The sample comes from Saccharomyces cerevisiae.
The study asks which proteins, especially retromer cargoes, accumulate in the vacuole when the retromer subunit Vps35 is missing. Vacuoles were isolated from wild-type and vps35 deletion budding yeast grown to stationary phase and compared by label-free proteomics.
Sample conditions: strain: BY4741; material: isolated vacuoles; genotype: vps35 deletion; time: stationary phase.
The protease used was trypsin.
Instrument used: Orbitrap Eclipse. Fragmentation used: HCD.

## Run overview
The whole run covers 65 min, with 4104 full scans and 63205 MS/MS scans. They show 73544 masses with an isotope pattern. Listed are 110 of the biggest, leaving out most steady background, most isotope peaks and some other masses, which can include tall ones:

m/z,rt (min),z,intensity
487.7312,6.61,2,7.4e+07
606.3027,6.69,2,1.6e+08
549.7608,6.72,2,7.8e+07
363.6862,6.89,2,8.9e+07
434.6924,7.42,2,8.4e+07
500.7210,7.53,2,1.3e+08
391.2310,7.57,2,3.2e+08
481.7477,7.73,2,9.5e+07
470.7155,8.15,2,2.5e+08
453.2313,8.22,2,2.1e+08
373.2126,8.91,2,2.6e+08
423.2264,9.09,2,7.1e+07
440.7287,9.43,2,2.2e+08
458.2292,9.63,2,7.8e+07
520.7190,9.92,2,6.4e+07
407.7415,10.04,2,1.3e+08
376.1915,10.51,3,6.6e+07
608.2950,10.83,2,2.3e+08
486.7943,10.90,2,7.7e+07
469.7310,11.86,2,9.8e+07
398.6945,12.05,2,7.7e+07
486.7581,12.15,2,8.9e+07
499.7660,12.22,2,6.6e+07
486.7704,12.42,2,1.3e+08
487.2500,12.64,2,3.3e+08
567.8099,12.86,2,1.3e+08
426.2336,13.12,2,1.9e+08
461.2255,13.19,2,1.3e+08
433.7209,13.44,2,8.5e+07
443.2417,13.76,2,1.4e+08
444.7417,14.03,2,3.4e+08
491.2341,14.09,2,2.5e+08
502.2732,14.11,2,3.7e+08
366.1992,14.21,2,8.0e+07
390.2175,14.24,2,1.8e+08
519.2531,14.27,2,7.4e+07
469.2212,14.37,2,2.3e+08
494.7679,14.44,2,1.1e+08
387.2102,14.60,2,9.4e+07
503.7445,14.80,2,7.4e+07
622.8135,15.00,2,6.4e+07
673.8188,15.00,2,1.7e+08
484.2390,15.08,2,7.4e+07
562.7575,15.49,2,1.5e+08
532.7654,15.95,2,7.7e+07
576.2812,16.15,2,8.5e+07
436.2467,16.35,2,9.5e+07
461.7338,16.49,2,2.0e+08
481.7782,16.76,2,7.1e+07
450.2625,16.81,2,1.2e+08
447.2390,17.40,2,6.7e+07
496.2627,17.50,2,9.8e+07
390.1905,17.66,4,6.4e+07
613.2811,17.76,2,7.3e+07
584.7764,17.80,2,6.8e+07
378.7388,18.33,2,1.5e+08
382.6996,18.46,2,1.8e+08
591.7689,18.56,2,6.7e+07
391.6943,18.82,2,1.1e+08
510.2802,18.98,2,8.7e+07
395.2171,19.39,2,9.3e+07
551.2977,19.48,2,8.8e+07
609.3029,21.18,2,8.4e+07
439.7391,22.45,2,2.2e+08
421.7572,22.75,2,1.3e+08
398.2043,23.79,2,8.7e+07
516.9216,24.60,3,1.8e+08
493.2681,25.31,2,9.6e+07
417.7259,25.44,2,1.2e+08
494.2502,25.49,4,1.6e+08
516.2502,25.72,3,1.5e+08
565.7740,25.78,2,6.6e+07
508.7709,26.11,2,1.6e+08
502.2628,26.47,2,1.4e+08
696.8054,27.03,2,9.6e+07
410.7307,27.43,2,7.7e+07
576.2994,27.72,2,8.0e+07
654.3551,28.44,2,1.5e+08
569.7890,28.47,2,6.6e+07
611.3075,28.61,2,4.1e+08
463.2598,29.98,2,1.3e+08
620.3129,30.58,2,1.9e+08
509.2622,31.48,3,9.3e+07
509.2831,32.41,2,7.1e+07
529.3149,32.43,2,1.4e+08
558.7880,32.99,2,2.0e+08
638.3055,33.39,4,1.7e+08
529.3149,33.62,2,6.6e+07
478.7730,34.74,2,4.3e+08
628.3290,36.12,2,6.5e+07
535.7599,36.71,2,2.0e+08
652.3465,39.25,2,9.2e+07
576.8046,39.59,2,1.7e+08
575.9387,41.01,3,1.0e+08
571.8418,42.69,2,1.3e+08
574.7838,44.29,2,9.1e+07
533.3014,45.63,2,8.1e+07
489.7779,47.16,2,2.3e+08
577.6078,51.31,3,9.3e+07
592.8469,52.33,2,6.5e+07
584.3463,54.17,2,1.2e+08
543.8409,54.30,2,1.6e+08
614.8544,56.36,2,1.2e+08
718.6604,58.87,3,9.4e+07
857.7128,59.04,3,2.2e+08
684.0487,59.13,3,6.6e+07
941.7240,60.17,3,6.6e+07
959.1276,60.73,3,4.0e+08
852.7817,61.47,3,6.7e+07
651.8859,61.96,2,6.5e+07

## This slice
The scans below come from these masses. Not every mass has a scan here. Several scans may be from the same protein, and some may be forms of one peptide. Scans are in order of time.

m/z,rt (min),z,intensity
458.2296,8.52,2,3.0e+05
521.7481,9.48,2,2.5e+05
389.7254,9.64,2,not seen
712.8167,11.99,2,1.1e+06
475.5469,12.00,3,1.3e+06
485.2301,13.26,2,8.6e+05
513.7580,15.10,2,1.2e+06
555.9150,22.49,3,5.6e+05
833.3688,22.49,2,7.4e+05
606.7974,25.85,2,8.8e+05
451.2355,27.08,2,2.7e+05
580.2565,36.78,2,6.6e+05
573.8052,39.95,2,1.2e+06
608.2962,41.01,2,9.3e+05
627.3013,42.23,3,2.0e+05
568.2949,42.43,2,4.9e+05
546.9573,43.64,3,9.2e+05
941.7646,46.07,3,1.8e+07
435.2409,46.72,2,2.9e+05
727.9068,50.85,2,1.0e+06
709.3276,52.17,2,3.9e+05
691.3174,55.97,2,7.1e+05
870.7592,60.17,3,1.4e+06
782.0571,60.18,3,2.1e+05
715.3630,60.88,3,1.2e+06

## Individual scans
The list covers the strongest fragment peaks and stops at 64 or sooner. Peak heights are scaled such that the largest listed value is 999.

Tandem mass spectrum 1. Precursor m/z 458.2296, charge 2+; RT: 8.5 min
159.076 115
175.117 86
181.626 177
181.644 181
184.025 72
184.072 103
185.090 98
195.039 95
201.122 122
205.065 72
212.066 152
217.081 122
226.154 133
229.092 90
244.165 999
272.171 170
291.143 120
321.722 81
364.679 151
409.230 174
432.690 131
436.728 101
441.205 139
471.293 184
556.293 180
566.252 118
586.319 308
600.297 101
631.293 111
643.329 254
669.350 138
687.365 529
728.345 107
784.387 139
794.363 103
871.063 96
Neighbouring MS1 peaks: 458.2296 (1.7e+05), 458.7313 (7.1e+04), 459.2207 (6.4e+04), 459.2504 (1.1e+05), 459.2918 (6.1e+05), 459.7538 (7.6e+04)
Annotated peaks:
212.066 b2-NH3
217.081 TD internal
226.154 y2-H2O
229.092 b2
244.165 y2
471.293 y4
586.319 y5
669.350 y6-H2O
687.365 y6
784.387 y7-NH3
Ranked matches:
* NNTDNLPK	firm, 99%

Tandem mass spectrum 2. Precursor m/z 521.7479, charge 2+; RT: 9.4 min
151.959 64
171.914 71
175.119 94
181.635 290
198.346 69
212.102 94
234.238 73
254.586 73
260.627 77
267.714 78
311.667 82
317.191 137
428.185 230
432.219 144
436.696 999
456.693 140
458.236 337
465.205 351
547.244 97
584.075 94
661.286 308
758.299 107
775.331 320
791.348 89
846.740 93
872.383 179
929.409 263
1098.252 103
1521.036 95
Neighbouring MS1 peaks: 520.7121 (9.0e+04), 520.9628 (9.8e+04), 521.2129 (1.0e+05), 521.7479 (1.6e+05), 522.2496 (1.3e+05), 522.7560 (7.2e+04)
Annotated peaks:
175.119 y1
212.102 PN internal
317.191 y3
428.185 y8-NH3²⁺
432.219 y4
436.696 y8²⁺
456.693 y9-NH3²⁺
465.205 y9²⁺
547.244 y5
661.286 y6
758.299 y7-NH3
775.331 y7
872.383 y8
929.409 y9
Ranked matches:
* LGPNNDDAAR	firm, 99%

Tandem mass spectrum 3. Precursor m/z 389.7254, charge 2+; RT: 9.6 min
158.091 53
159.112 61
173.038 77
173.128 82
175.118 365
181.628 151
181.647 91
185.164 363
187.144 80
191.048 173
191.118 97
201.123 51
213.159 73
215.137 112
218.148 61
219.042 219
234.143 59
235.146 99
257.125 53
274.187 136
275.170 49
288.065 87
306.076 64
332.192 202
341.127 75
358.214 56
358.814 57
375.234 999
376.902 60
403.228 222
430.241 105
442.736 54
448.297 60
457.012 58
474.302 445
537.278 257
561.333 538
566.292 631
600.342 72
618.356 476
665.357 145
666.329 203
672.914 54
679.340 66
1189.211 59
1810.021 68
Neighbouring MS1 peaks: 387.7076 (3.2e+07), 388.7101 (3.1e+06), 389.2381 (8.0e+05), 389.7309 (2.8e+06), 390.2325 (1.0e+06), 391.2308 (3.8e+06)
Annotated peaks:
185.164 a2
201.123 y2-NH3
213.159 b2
218.148 y2
257.125 AGGA internal
275.170 y3
332.192 y4
358.214 b3-H2O
403.228 y5
566.292 y6
665.357 y7
Ranked matches:
* IVYAGGAK	firm, 99%

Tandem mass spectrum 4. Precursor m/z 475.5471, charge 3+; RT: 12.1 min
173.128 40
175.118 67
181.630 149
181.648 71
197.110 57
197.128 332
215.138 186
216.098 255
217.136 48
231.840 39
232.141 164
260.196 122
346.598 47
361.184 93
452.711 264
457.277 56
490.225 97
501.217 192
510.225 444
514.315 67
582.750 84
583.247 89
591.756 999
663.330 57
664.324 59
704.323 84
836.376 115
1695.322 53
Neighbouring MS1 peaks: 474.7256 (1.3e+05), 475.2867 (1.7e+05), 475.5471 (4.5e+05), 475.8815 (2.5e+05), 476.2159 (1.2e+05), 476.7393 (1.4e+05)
Annotated peaks:
175.118 y1
215.138 a2
232.141 y2
361.184 y3
452.711 y7²⁺
490.225 y4
501.217 y8-H2O²⁺
510.225 y8²⁺
582.750 y9-H2O²⁺
583.247 y9-NH3²⁺
591.756 y9²⁺
Ranked matches:
* EIYDREEEEGR	firm, 99%

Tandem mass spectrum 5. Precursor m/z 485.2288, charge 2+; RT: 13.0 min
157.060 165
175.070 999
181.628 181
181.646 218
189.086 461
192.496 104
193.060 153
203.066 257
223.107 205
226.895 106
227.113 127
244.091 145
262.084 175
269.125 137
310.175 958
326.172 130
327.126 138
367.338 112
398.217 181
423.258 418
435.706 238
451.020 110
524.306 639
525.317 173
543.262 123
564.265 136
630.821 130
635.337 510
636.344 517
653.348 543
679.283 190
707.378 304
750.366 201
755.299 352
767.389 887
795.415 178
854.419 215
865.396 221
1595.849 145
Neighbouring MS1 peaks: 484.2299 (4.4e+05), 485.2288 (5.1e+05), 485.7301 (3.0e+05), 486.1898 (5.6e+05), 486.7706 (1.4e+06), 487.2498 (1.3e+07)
Annotated peaks:
175.070 a2
203.066 b2
244.091 NE internal
310.175 y2
423.258 y3
524.306 y4
635.337 y5-H2O
653.348 y5
750.366 y6-NH3
767.389 y6
854.419 y7
Ranked matches:
* DSNETLYK	firm, 99%

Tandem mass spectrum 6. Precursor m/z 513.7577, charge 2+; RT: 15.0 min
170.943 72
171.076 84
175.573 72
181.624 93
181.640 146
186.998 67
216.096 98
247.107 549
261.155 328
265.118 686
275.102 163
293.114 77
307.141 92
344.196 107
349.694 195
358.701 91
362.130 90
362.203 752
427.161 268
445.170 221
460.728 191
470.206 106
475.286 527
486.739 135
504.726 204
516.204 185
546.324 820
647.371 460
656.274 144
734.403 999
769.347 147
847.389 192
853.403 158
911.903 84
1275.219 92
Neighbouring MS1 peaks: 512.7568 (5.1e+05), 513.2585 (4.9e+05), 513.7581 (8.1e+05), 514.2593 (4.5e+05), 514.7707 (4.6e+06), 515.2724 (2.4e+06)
Annotated peaks:
216.096 TGG internal
261.155 y3
265.118 a2
275.102 b2-H2O
293.114 b2
344.196 y4-H2O
358.701 y8-H2O²⁺
362.130 b3-H2O
362.203 y4
475.286 y5
546.324 y6
647.371 y7
734.403 y8
Ranked matches:
* EYSTAITGGK	firm, 99%

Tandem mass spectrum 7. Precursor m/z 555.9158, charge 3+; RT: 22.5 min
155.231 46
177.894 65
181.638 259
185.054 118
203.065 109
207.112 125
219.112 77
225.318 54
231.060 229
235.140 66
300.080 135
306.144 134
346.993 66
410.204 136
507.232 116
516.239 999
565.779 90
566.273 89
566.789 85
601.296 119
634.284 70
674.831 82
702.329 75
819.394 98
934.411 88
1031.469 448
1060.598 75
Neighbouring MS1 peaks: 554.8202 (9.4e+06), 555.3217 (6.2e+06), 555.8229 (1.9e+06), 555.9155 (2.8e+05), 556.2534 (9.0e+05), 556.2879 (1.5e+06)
Annotated peaks:
203.065 a2
219.112 FA internal
231.060 b2
300.080 b3-H2O
306.144 SFA internal
410.204 y7²⁺
507.232 y9-H2O²⁺
516.239 y9²⁺
565.779 y10²⁺
601.296 y11²⁺
634.284 y5
674.831 y12²⁺
819.394 y7
934.411 y8
1031.469 y9
Ranked matches:
* DDSFAVPDGKDENTR	firm, 99%

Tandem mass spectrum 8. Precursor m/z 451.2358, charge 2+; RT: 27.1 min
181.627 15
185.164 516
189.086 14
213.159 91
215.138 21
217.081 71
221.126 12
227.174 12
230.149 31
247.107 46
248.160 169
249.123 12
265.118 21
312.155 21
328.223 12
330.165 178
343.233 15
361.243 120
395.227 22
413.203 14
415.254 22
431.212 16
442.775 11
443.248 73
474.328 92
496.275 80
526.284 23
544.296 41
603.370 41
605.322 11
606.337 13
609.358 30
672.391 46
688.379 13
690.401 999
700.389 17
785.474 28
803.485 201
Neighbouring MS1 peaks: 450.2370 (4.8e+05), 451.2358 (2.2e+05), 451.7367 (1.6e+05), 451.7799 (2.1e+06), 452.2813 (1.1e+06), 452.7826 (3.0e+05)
Annotated peaks:
230.149 y2-H2O
248.160 y2
265.118 a2
395.227 y3
496.275 y4
609.358 y5
Ranked matches:
* EYITFTK	good, 90%

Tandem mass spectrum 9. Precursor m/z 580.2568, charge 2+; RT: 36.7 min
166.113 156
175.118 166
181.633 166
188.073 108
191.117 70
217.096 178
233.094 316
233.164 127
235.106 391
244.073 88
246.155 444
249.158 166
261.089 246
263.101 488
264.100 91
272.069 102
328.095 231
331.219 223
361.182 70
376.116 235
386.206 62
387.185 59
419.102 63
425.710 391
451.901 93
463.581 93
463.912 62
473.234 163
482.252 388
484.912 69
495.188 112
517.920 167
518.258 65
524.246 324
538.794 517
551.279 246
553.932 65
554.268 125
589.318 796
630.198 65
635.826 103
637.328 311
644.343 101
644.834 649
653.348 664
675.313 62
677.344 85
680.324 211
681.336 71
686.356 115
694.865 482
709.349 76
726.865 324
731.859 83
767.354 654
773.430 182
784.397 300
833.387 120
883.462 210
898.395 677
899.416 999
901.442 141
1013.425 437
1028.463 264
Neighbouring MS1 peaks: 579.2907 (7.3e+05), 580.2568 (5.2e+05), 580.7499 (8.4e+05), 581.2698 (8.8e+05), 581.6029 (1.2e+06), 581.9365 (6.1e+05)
Annotated peaks:
175.118 y1
233.094 a2
246.155 y2
261.089 b2
361.182 y3
376.116 b3
524.246 y4
637.328 y5
784.397 y6
899.416 y7
1028.463 y8
Ranked matches:
* MEDFIYDAR	firm, 99%

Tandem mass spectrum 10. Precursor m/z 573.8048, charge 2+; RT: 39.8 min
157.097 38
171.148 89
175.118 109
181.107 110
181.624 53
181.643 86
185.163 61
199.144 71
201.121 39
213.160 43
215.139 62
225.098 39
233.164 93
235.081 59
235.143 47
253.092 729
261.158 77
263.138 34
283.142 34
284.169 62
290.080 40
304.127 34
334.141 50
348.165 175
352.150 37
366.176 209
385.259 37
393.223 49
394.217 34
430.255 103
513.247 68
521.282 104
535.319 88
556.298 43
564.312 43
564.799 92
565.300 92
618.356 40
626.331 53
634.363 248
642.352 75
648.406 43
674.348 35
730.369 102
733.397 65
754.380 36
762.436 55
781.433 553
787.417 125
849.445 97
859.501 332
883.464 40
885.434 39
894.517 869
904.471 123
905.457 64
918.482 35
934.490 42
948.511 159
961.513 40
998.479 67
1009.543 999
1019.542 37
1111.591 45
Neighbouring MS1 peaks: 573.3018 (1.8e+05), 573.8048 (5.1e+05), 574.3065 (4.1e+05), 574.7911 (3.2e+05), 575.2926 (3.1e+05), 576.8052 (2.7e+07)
Annotated peaks:
175.118 y1
225.098 a2
233.164 IF-CO internal
235.081 b2-H2O
253.092 b2
261.158 IF internal
348.165 b3-H2O
366.176 b3
393.223 y3
513.247 b4
521.282 y4
564.799 prec-H2O²⁺
565.300 prec-H2O²⁺ iso1
626.331 b5
634.363 y5
754.380 b6
781.433 y6
894.517 y7
1009.543 y8
Ranked matches:
* HDIFLQFAR	firm, 99%

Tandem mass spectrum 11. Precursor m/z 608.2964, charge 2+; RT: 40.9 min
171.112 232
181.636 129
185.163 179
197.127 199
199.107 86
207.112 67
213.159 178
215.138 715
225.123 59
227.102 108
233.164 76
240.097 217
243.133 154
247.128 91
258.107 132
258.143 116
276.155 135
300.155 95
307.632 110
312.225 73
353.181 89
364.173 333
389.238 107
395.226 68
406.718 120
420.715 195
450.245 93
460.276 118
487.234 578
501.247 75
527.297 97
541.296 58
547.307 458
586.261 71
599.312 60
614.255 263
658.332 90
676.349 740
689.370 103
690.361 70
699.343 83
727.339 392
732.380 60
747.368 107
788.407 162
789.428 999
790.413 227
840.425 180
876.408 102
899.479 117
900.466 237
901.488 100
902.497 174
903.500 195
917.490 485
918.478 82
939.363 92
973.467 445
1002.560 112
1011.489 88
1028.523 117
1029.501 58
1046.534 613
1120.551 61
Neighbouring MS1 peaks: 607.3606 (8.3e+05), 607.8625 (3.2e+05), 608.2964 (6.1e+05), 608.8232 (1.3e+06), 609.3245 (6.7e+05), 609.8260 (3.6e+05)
Annotated peaks:
215.138 a2
225.123 b2-H2O
243.133 b2
247.128 y2
487.234 y8²⁺
747.368 y6
876.408 y7
973.467 y8
Ranked matches:
* EIPEYSHLID	good, 90%

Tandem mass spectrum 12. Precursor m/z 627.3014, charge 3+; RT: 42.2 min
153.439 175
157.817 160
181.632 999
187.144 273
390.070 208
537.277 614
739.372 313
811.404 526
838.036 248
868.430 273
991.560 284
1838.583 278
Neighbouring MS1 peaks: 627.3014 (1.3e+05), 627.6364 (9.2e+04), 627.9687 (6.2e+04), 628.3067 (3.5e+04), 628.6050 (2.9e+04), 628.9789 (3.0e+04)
Annotated peaks:
537.277 y4
739.372 y12²⁺
811.404 y14²⁺
868.430 y15²⁺
991.560 y8
Ranked matches:
* GSNGSFSDHDLLLQYAR	good, 90%

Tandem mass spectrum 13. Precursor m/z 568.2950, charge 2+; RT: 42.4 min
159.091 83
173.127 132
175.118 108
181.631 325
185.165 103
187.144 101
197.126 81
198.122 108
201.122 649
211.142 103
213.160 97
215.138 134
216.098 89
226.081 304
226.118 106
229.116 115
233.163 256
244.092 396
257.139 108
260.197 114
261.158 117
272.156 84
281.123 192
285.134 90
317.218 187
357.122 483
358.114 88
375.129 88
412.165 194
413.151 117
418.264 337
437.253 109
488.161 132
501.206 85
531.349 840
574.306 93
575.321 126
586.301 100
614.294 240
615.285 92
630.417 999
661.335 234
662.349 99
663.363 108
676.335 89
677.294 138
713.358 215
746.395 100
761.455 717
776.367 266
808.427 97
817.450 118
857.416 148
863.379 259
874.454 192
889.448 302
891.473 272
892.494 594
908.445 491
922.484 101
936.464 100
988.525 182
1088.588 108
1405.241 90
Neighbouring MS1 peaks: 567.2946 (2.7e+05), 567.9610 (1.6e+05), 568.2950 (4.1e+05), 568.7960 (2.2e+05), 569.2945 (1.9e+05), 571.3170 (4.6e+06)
Annotated peaks:
185.165 VL-CO internal
187.144 LT-CO internal
197.126 LT-H2O internal
213.160 VL internal
215.138 LT internal
216.098 a2
226.081 b2-H2O
244.092 b2
260.197 y2
317.218 y3
357.122 b3-H2O
375.129 b3
418.264 y4
488.161 b4-H2O
531.349 y5
630.417 y6
761.455 y7
892.494 y8
988.525 y9-H2O
Ranked matches:
* ENMMVLTGLK	firm, 99%

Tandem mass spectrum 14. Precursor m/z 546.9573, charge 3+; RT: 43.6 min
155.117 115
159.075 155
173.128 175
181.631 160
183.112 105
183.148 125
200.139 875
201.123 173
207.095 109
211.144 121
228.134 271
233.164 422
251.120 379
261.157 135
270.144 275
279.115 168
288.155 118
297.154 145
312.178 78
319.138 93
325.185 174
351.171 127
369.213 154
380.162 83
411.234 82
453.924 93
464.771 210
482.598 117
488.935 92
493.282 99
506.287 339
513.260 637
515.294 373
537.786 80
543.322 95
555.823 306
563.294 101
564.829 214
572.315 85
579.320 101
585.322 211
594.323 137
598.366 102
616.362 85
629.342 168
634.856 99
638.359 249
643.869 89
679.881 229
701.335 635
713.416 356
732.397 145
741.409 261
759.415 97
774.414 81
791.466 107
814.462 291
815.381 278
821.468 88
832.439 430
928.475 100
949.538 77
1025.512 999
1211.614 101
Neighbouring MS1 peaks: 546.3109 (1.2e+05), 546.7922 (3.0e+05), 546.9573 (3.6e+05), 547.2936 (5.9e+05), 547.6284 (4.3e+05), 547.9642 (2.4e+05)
Annotated peaks:
200.139 a2
228.134 b2
270.144 SLS-H2O internal
288.155 SLS internal
297.154 b3-H2O
312.178 y2
325.185 PLN internal
351.171 y5²⁺
513.260 y8²⁺
701.335 y5
815.381 y6
1025.512 y8
1211.614 y10
Ranked matches:
* NLSLSVPLNPYEHR	firm, 99%

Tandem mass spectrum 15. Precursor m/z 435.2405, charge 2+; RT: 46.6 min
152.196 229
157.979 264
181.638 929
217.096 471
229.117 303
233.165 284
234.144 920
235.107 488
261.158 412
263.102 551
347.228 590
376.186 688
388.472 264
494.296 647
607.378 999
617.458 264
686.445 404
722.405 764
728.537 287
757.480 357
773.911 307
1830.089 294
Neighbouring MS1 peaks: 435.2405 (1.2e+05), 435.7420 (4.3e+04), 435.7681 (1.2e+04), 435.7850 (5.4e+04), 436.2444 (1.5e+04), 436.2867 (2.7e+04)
Annotated peaks:
229.117 DL internal
233.165 LF-CO internal
234.144 y2
235.107 a2
261.158 LF internal
263.102 b2
347.228 y3
376.186 b3
494.296 y4
607.378 y5
722.405 y6
Ranked matches:
* FDLFLSK	firm, 99%

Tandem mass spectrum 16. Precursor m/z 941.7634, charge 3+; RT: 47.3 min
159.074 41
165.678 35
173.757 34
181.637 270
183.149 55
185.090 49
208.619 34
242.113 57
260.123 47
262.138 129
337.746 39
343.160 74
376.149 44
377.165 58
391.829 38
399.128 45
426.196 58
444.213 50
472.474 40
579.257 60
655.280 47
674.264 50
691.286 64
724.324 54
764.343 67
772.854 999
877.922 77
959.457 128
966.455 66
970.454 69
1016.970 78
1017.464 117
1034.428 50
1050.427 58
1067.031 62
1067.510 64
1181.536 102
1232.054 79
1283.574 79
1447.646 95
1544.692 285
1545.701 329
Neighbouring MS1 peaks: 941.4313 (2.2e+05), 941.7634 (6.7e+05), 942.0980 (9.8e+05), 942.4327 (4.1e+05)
Annotated peaks: none made
Ranked matches: none found

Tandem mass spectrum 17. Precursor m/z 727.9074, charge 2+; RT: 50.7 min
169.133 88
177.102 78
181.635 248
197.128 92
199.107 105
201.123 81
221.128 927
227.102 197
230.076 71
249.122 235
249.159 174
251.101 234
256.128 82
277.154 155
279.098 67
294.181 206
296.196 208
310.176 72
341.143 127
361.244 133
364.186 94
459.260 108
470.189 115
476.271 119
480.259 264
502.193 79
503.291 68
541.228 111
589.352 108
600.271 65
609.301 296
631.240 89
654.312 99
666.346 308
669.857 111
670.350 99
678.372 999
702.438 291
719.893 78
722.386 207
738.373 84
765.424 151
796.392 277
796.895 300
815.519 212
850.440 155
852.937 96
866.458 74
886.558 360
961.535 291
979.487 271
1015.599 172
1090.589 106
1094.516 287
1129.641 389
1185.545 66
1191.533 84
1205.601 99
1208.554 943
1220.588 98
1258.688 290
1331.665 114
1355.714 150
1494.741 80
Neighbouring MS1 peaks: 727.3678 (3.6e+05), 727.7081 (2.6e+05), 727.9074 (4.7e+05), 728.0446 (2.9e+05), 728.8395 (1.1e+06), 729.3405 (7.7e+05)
Annotated peaks:
169.133 a2
197.128 b2
341.143 PEN internal
361.244 y3
470.189 PENE internal
476.271 y4
589.352 y5
669.857 y12-NH3²⁺
678.372 y12²⁺
702.438 y6
815.519 y7
866.458 b8
886.558 y8
961.535 b9-H2O
1015.599 y9
1129.641 y10
1258.688 y11
Ranked matches:
* VPENEAILLDTLK	firm, 99%

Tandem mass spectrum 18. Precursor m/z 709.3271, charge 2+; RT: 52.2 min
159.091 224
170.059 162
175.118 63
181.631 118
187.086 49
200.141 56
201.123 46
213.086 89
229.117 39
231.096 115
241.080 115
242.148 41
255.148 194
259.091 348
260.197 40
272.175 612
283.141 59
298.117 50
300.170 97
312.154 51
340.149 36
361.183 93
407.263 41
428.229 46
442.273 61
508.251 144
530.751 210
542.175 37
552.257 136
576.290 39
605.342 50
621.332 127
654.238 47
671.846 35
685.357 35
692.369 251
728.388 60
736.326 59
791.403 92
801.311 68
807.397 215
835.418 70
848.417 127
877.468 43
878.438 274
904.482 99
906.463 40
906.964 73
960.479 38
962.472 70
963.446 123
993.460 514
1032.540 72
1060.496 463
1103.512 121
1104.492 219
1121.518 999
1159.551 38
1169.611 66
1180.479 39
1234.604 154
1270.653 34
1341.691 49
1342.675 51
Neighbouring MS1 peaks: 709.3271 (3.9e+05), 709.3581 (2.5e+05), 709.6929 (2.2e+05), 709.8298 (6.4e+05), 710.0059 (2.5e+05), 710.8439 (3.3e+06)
Annotated peaks:
231.096 a2
241.080 b2-H2O
259.091 b2
260.197 y2
312.154 VPD internal
340.149 b3-H2O
407.263 y3
530.751 y8²⁺
654.238 PDYYD internal
685.357 y5
801.311 PDYYDF internal
848.417 y6
963.446 y7
1060.496 y8
1159.551 y9
Ranked matches:
* EEVPDYYDFIK	firm, 99%
Likely also present: WQEDLIATHQLGEYPLGR (3+), giving y1 175.118, y4 442.273, y5 605.342, y7 791.403, y8 904.482, y9 1032.540, y11 1270.653, y12 1341.691

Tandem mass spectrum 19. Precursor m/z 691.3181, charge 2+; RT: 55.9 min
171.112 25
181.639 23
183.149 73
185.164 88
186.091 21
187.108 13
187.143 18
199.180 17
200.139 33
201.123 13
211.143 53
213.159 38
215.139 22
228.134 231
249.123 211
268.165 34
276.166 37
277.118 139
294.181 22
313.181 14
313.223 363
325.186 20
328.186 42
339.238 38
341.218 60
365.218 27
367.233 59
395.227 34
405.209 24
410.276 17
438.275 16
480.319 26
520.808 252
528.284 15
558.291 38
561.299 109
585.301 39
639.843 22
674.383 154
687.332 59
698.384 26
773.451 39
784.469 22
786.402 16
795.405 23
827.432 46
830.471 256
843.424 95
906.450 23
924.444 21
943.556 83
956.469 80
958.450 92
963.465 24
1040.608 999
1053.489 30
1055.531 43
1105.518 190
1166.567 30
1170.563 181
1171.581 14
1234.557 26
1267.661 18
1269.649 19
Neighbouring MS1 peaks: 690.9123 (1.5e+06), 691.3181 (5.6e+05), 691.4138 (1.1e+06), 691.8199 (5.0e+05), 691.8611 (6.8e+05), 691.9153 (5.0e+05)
Annotated peaks:
249.123 a2
277.118 b2
294.181 y2
395.227 y3
558.291 y4
687.332 y5
786.402 y6
843.424 y7
958.450 y8
1105.518 y9
1234.557 y10
Ranked matches:
* FEFDGVEYTFK	firm, 99%

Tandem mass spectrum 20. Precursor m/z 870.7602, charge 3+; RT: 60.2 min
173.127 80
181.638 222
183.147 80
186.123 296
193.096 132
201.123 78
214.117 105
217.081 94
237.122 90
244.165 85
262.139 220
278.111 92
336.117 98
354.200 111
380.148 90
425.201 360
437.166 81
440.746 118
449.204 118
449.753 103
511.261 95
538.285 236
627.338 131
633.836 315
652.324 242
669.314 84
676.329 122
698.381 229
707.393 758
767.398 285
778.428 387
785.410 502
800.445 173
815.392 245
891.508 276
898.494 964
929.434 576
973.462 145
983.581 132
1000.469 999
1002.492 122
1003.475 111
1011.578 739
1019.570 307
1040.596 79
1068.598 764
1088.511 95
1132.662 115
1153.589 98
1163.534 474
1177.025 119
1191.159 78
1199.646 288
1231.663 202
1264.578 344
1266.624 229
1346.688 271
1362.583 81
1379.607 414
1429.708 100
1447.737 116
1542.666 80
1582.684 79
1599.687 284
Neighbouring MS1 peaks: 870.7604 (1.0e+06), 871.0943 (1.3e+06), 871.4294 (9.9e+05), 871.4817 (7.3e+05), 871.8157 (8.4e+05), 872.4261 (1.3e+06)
Annotated peaks:
173.127 SL-CO internal
201.123 SL internal
217.081 DT internal
262.139 y2
278.111 NY internal
336.117 GYD internal
425.201 y3
437.166 GYDT internal
440.746 b8-H2O²⁺
449.204 LGYD internal
449.753 b8²⁺
538.285 y4
627.338 b5
652.324 y5
698.381 b6
767.398 b7-H2O
785.410 b7
815.392 y6
898.494 b8
929.434 y7
983.581 a9
1000.469 y8
1011.578 b9
1068.598 b10
1163.534 y9
1231.663 b11
1264.578 y10
1346.688 b12
1362.583 y11-NH3
1379.607 y11
1447.737 b13
1542.666 y12
1599.687 y13
Ranked matches:
* LRDELASLLGYDTYANYNLYDK	firm, 99%

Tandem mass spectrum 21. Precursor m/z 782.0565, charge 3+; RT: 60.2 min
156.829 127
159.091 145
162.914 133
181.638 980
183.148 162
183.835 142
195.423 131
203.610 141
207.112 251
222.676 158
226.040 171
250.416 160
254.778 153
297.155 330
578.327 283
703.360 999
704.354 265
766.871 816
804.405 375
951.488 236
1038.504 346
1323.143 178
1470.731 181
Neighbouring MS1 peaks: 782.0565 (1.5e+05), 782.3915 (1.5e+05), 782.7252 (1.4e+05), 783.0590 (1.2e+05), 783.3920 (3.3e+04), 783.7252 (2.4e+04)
Annotated peaks:
159.091 imm W
207.112 a2
297.155 APQ internal
578.327 PIAPQA internal
703.360 y7
766.871 y14²⁺
804.405 y8
951.488 y9
1038.504 y10
Ranked matches:
* SFPIAPQAPPNWSFTPSDISGK	tentative, 60%
* none of these	tentative, 40%

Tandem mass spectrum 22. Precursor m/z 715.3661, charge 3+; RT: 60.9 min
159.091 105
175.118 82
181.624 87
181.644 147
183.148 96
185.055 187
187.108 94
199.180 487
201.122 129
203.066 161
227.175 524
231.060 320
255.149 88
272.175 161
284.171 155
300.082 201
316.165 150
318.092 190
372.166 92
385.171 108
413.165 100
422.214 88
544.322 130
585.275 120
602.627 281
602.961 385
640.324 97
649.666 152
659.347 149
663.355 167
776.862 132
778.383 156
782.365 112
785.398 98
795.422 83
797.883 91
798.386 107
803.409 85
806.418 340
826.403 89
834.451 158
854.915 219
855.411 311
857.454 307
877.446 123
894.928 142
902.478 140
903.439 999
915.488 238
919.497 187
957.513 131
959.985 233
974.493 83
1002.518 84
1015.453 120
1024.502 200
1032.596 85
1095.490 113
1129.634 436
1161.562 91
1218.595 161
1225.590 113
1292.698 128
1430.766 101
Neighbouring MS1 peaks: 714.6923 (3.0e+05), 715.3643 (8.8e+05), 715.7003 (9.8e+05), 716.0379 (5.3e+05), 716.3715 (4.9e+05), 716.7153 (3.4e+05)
Annotated peaks:
203.066 a2
231.060 b2
284.171 y2
300.082 b3-H2O
318.092 b3
372.166 AHY internal
413.165 b4-H2O
422.214 NVAH internal
544.322 y4
659.347 y5
806.418 y6
857.454 y14²⁺
902.478 y7-NH3
919.497 y7
957.513 y16²⁺
1015.453 b9
1129.634 y9
1225.590 b11
1292.698 y10
Ranked matches:
* DDSINVAHYPLLFDFLHK	firm, 99%

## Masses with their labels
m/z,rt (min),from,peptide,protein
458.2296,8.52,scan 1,NNTDNLPK,UTP4
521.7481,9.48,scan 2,LGPNNDDAAR,HIS6
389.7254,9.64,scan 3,IVYAGGAK,HIS6
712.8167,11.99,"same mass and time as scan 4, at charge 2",EIYDREEEEGR,DIP5
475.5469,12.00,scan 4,EIYDREEEEGR,DIP5
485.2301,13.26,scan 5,DSNETLYK,PRD1
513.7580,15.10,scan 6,EYSTAITGGK,DIP5
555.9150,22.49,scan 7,DDSFAVPDGKDENTR,DIP5
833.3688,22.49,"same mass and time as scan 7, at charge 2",DDSFAVPDGKDENTR,DIP5
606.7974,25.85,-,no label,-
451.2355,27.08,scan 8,EYITFTK,PRD1
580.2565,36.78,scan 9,MEDFIYDAR,GCN5
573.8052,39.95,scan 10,HDIFLQFAR,PRD1
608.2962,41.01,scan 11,EIPEYSHLID,GCN5
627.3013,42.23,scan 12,GSNGSFSDHDLLLQYAR,TRE1
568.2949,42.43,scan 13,ENMMVLTGLK,GCN5
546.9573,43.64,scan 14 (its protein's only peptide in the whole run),NLSLSVPLNPYEHR,SPT20 (rests on one peptide)
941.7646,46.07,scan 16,no label,-
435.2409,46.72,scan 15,FDLFLSK,TRE1
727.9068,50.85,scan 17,VPENEAILLDTLK,PRD1
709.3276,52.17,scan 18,EEVPDYYDFIK,GCN5
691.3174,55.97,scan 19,FEFDGVEYTFK,GCN5
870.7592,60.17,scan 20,LRDELASLLGYDTYANYNLYDK,PRD1
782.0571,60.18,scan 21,SFPIAPQAPPNWSFTPSDISGK (uncertain),"PRD1, if the peptide is right"
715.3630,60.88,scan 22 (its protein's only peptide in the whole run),DDSINVAHYPLLFDFLHK,VAB2 (rests on one peptide)

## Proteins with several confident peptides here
- Scans 2 and 3: 2 peptides of 1-(5-phosphoribosyl)-5-[(5-phosphoribosylamino)methylideneamino] imidazole-4-carboxamide isomerase (HIS6, P40545). These scans cover residues 61-70 and 209-216 of its 261 residues.
- Scans 4, 6 and 7: 3 peptides of Dicarboxylic amino acid permease (DIP5, P53388). These scans cover residues 67-81, 271-280 and 569-579 of its 608 residues.
- Scans 5, 8, 10, 17 and 20: 5 peptides of Saccharolysin (PRD1, P25375). These scans cover residues 131-139, 204-210, 232-239 and 271-305 of its 712 residues. Scan 21 may belong here too.
- Scans 9, 11, 13, 18 and 19: 5 peptides of Histone acetyltransferase GCN5 (GCN5, Q03330). These scans cover residues 77-87, 112-121, 359-369, 389-397 and 430-439 of its 439 residues.
- Scans 12 and 15: 2 peptides of Uncharacterized protein TRE1 (TRE1, Q08919). These scans cover residues 95-101 and 137-153 of its 783 residues.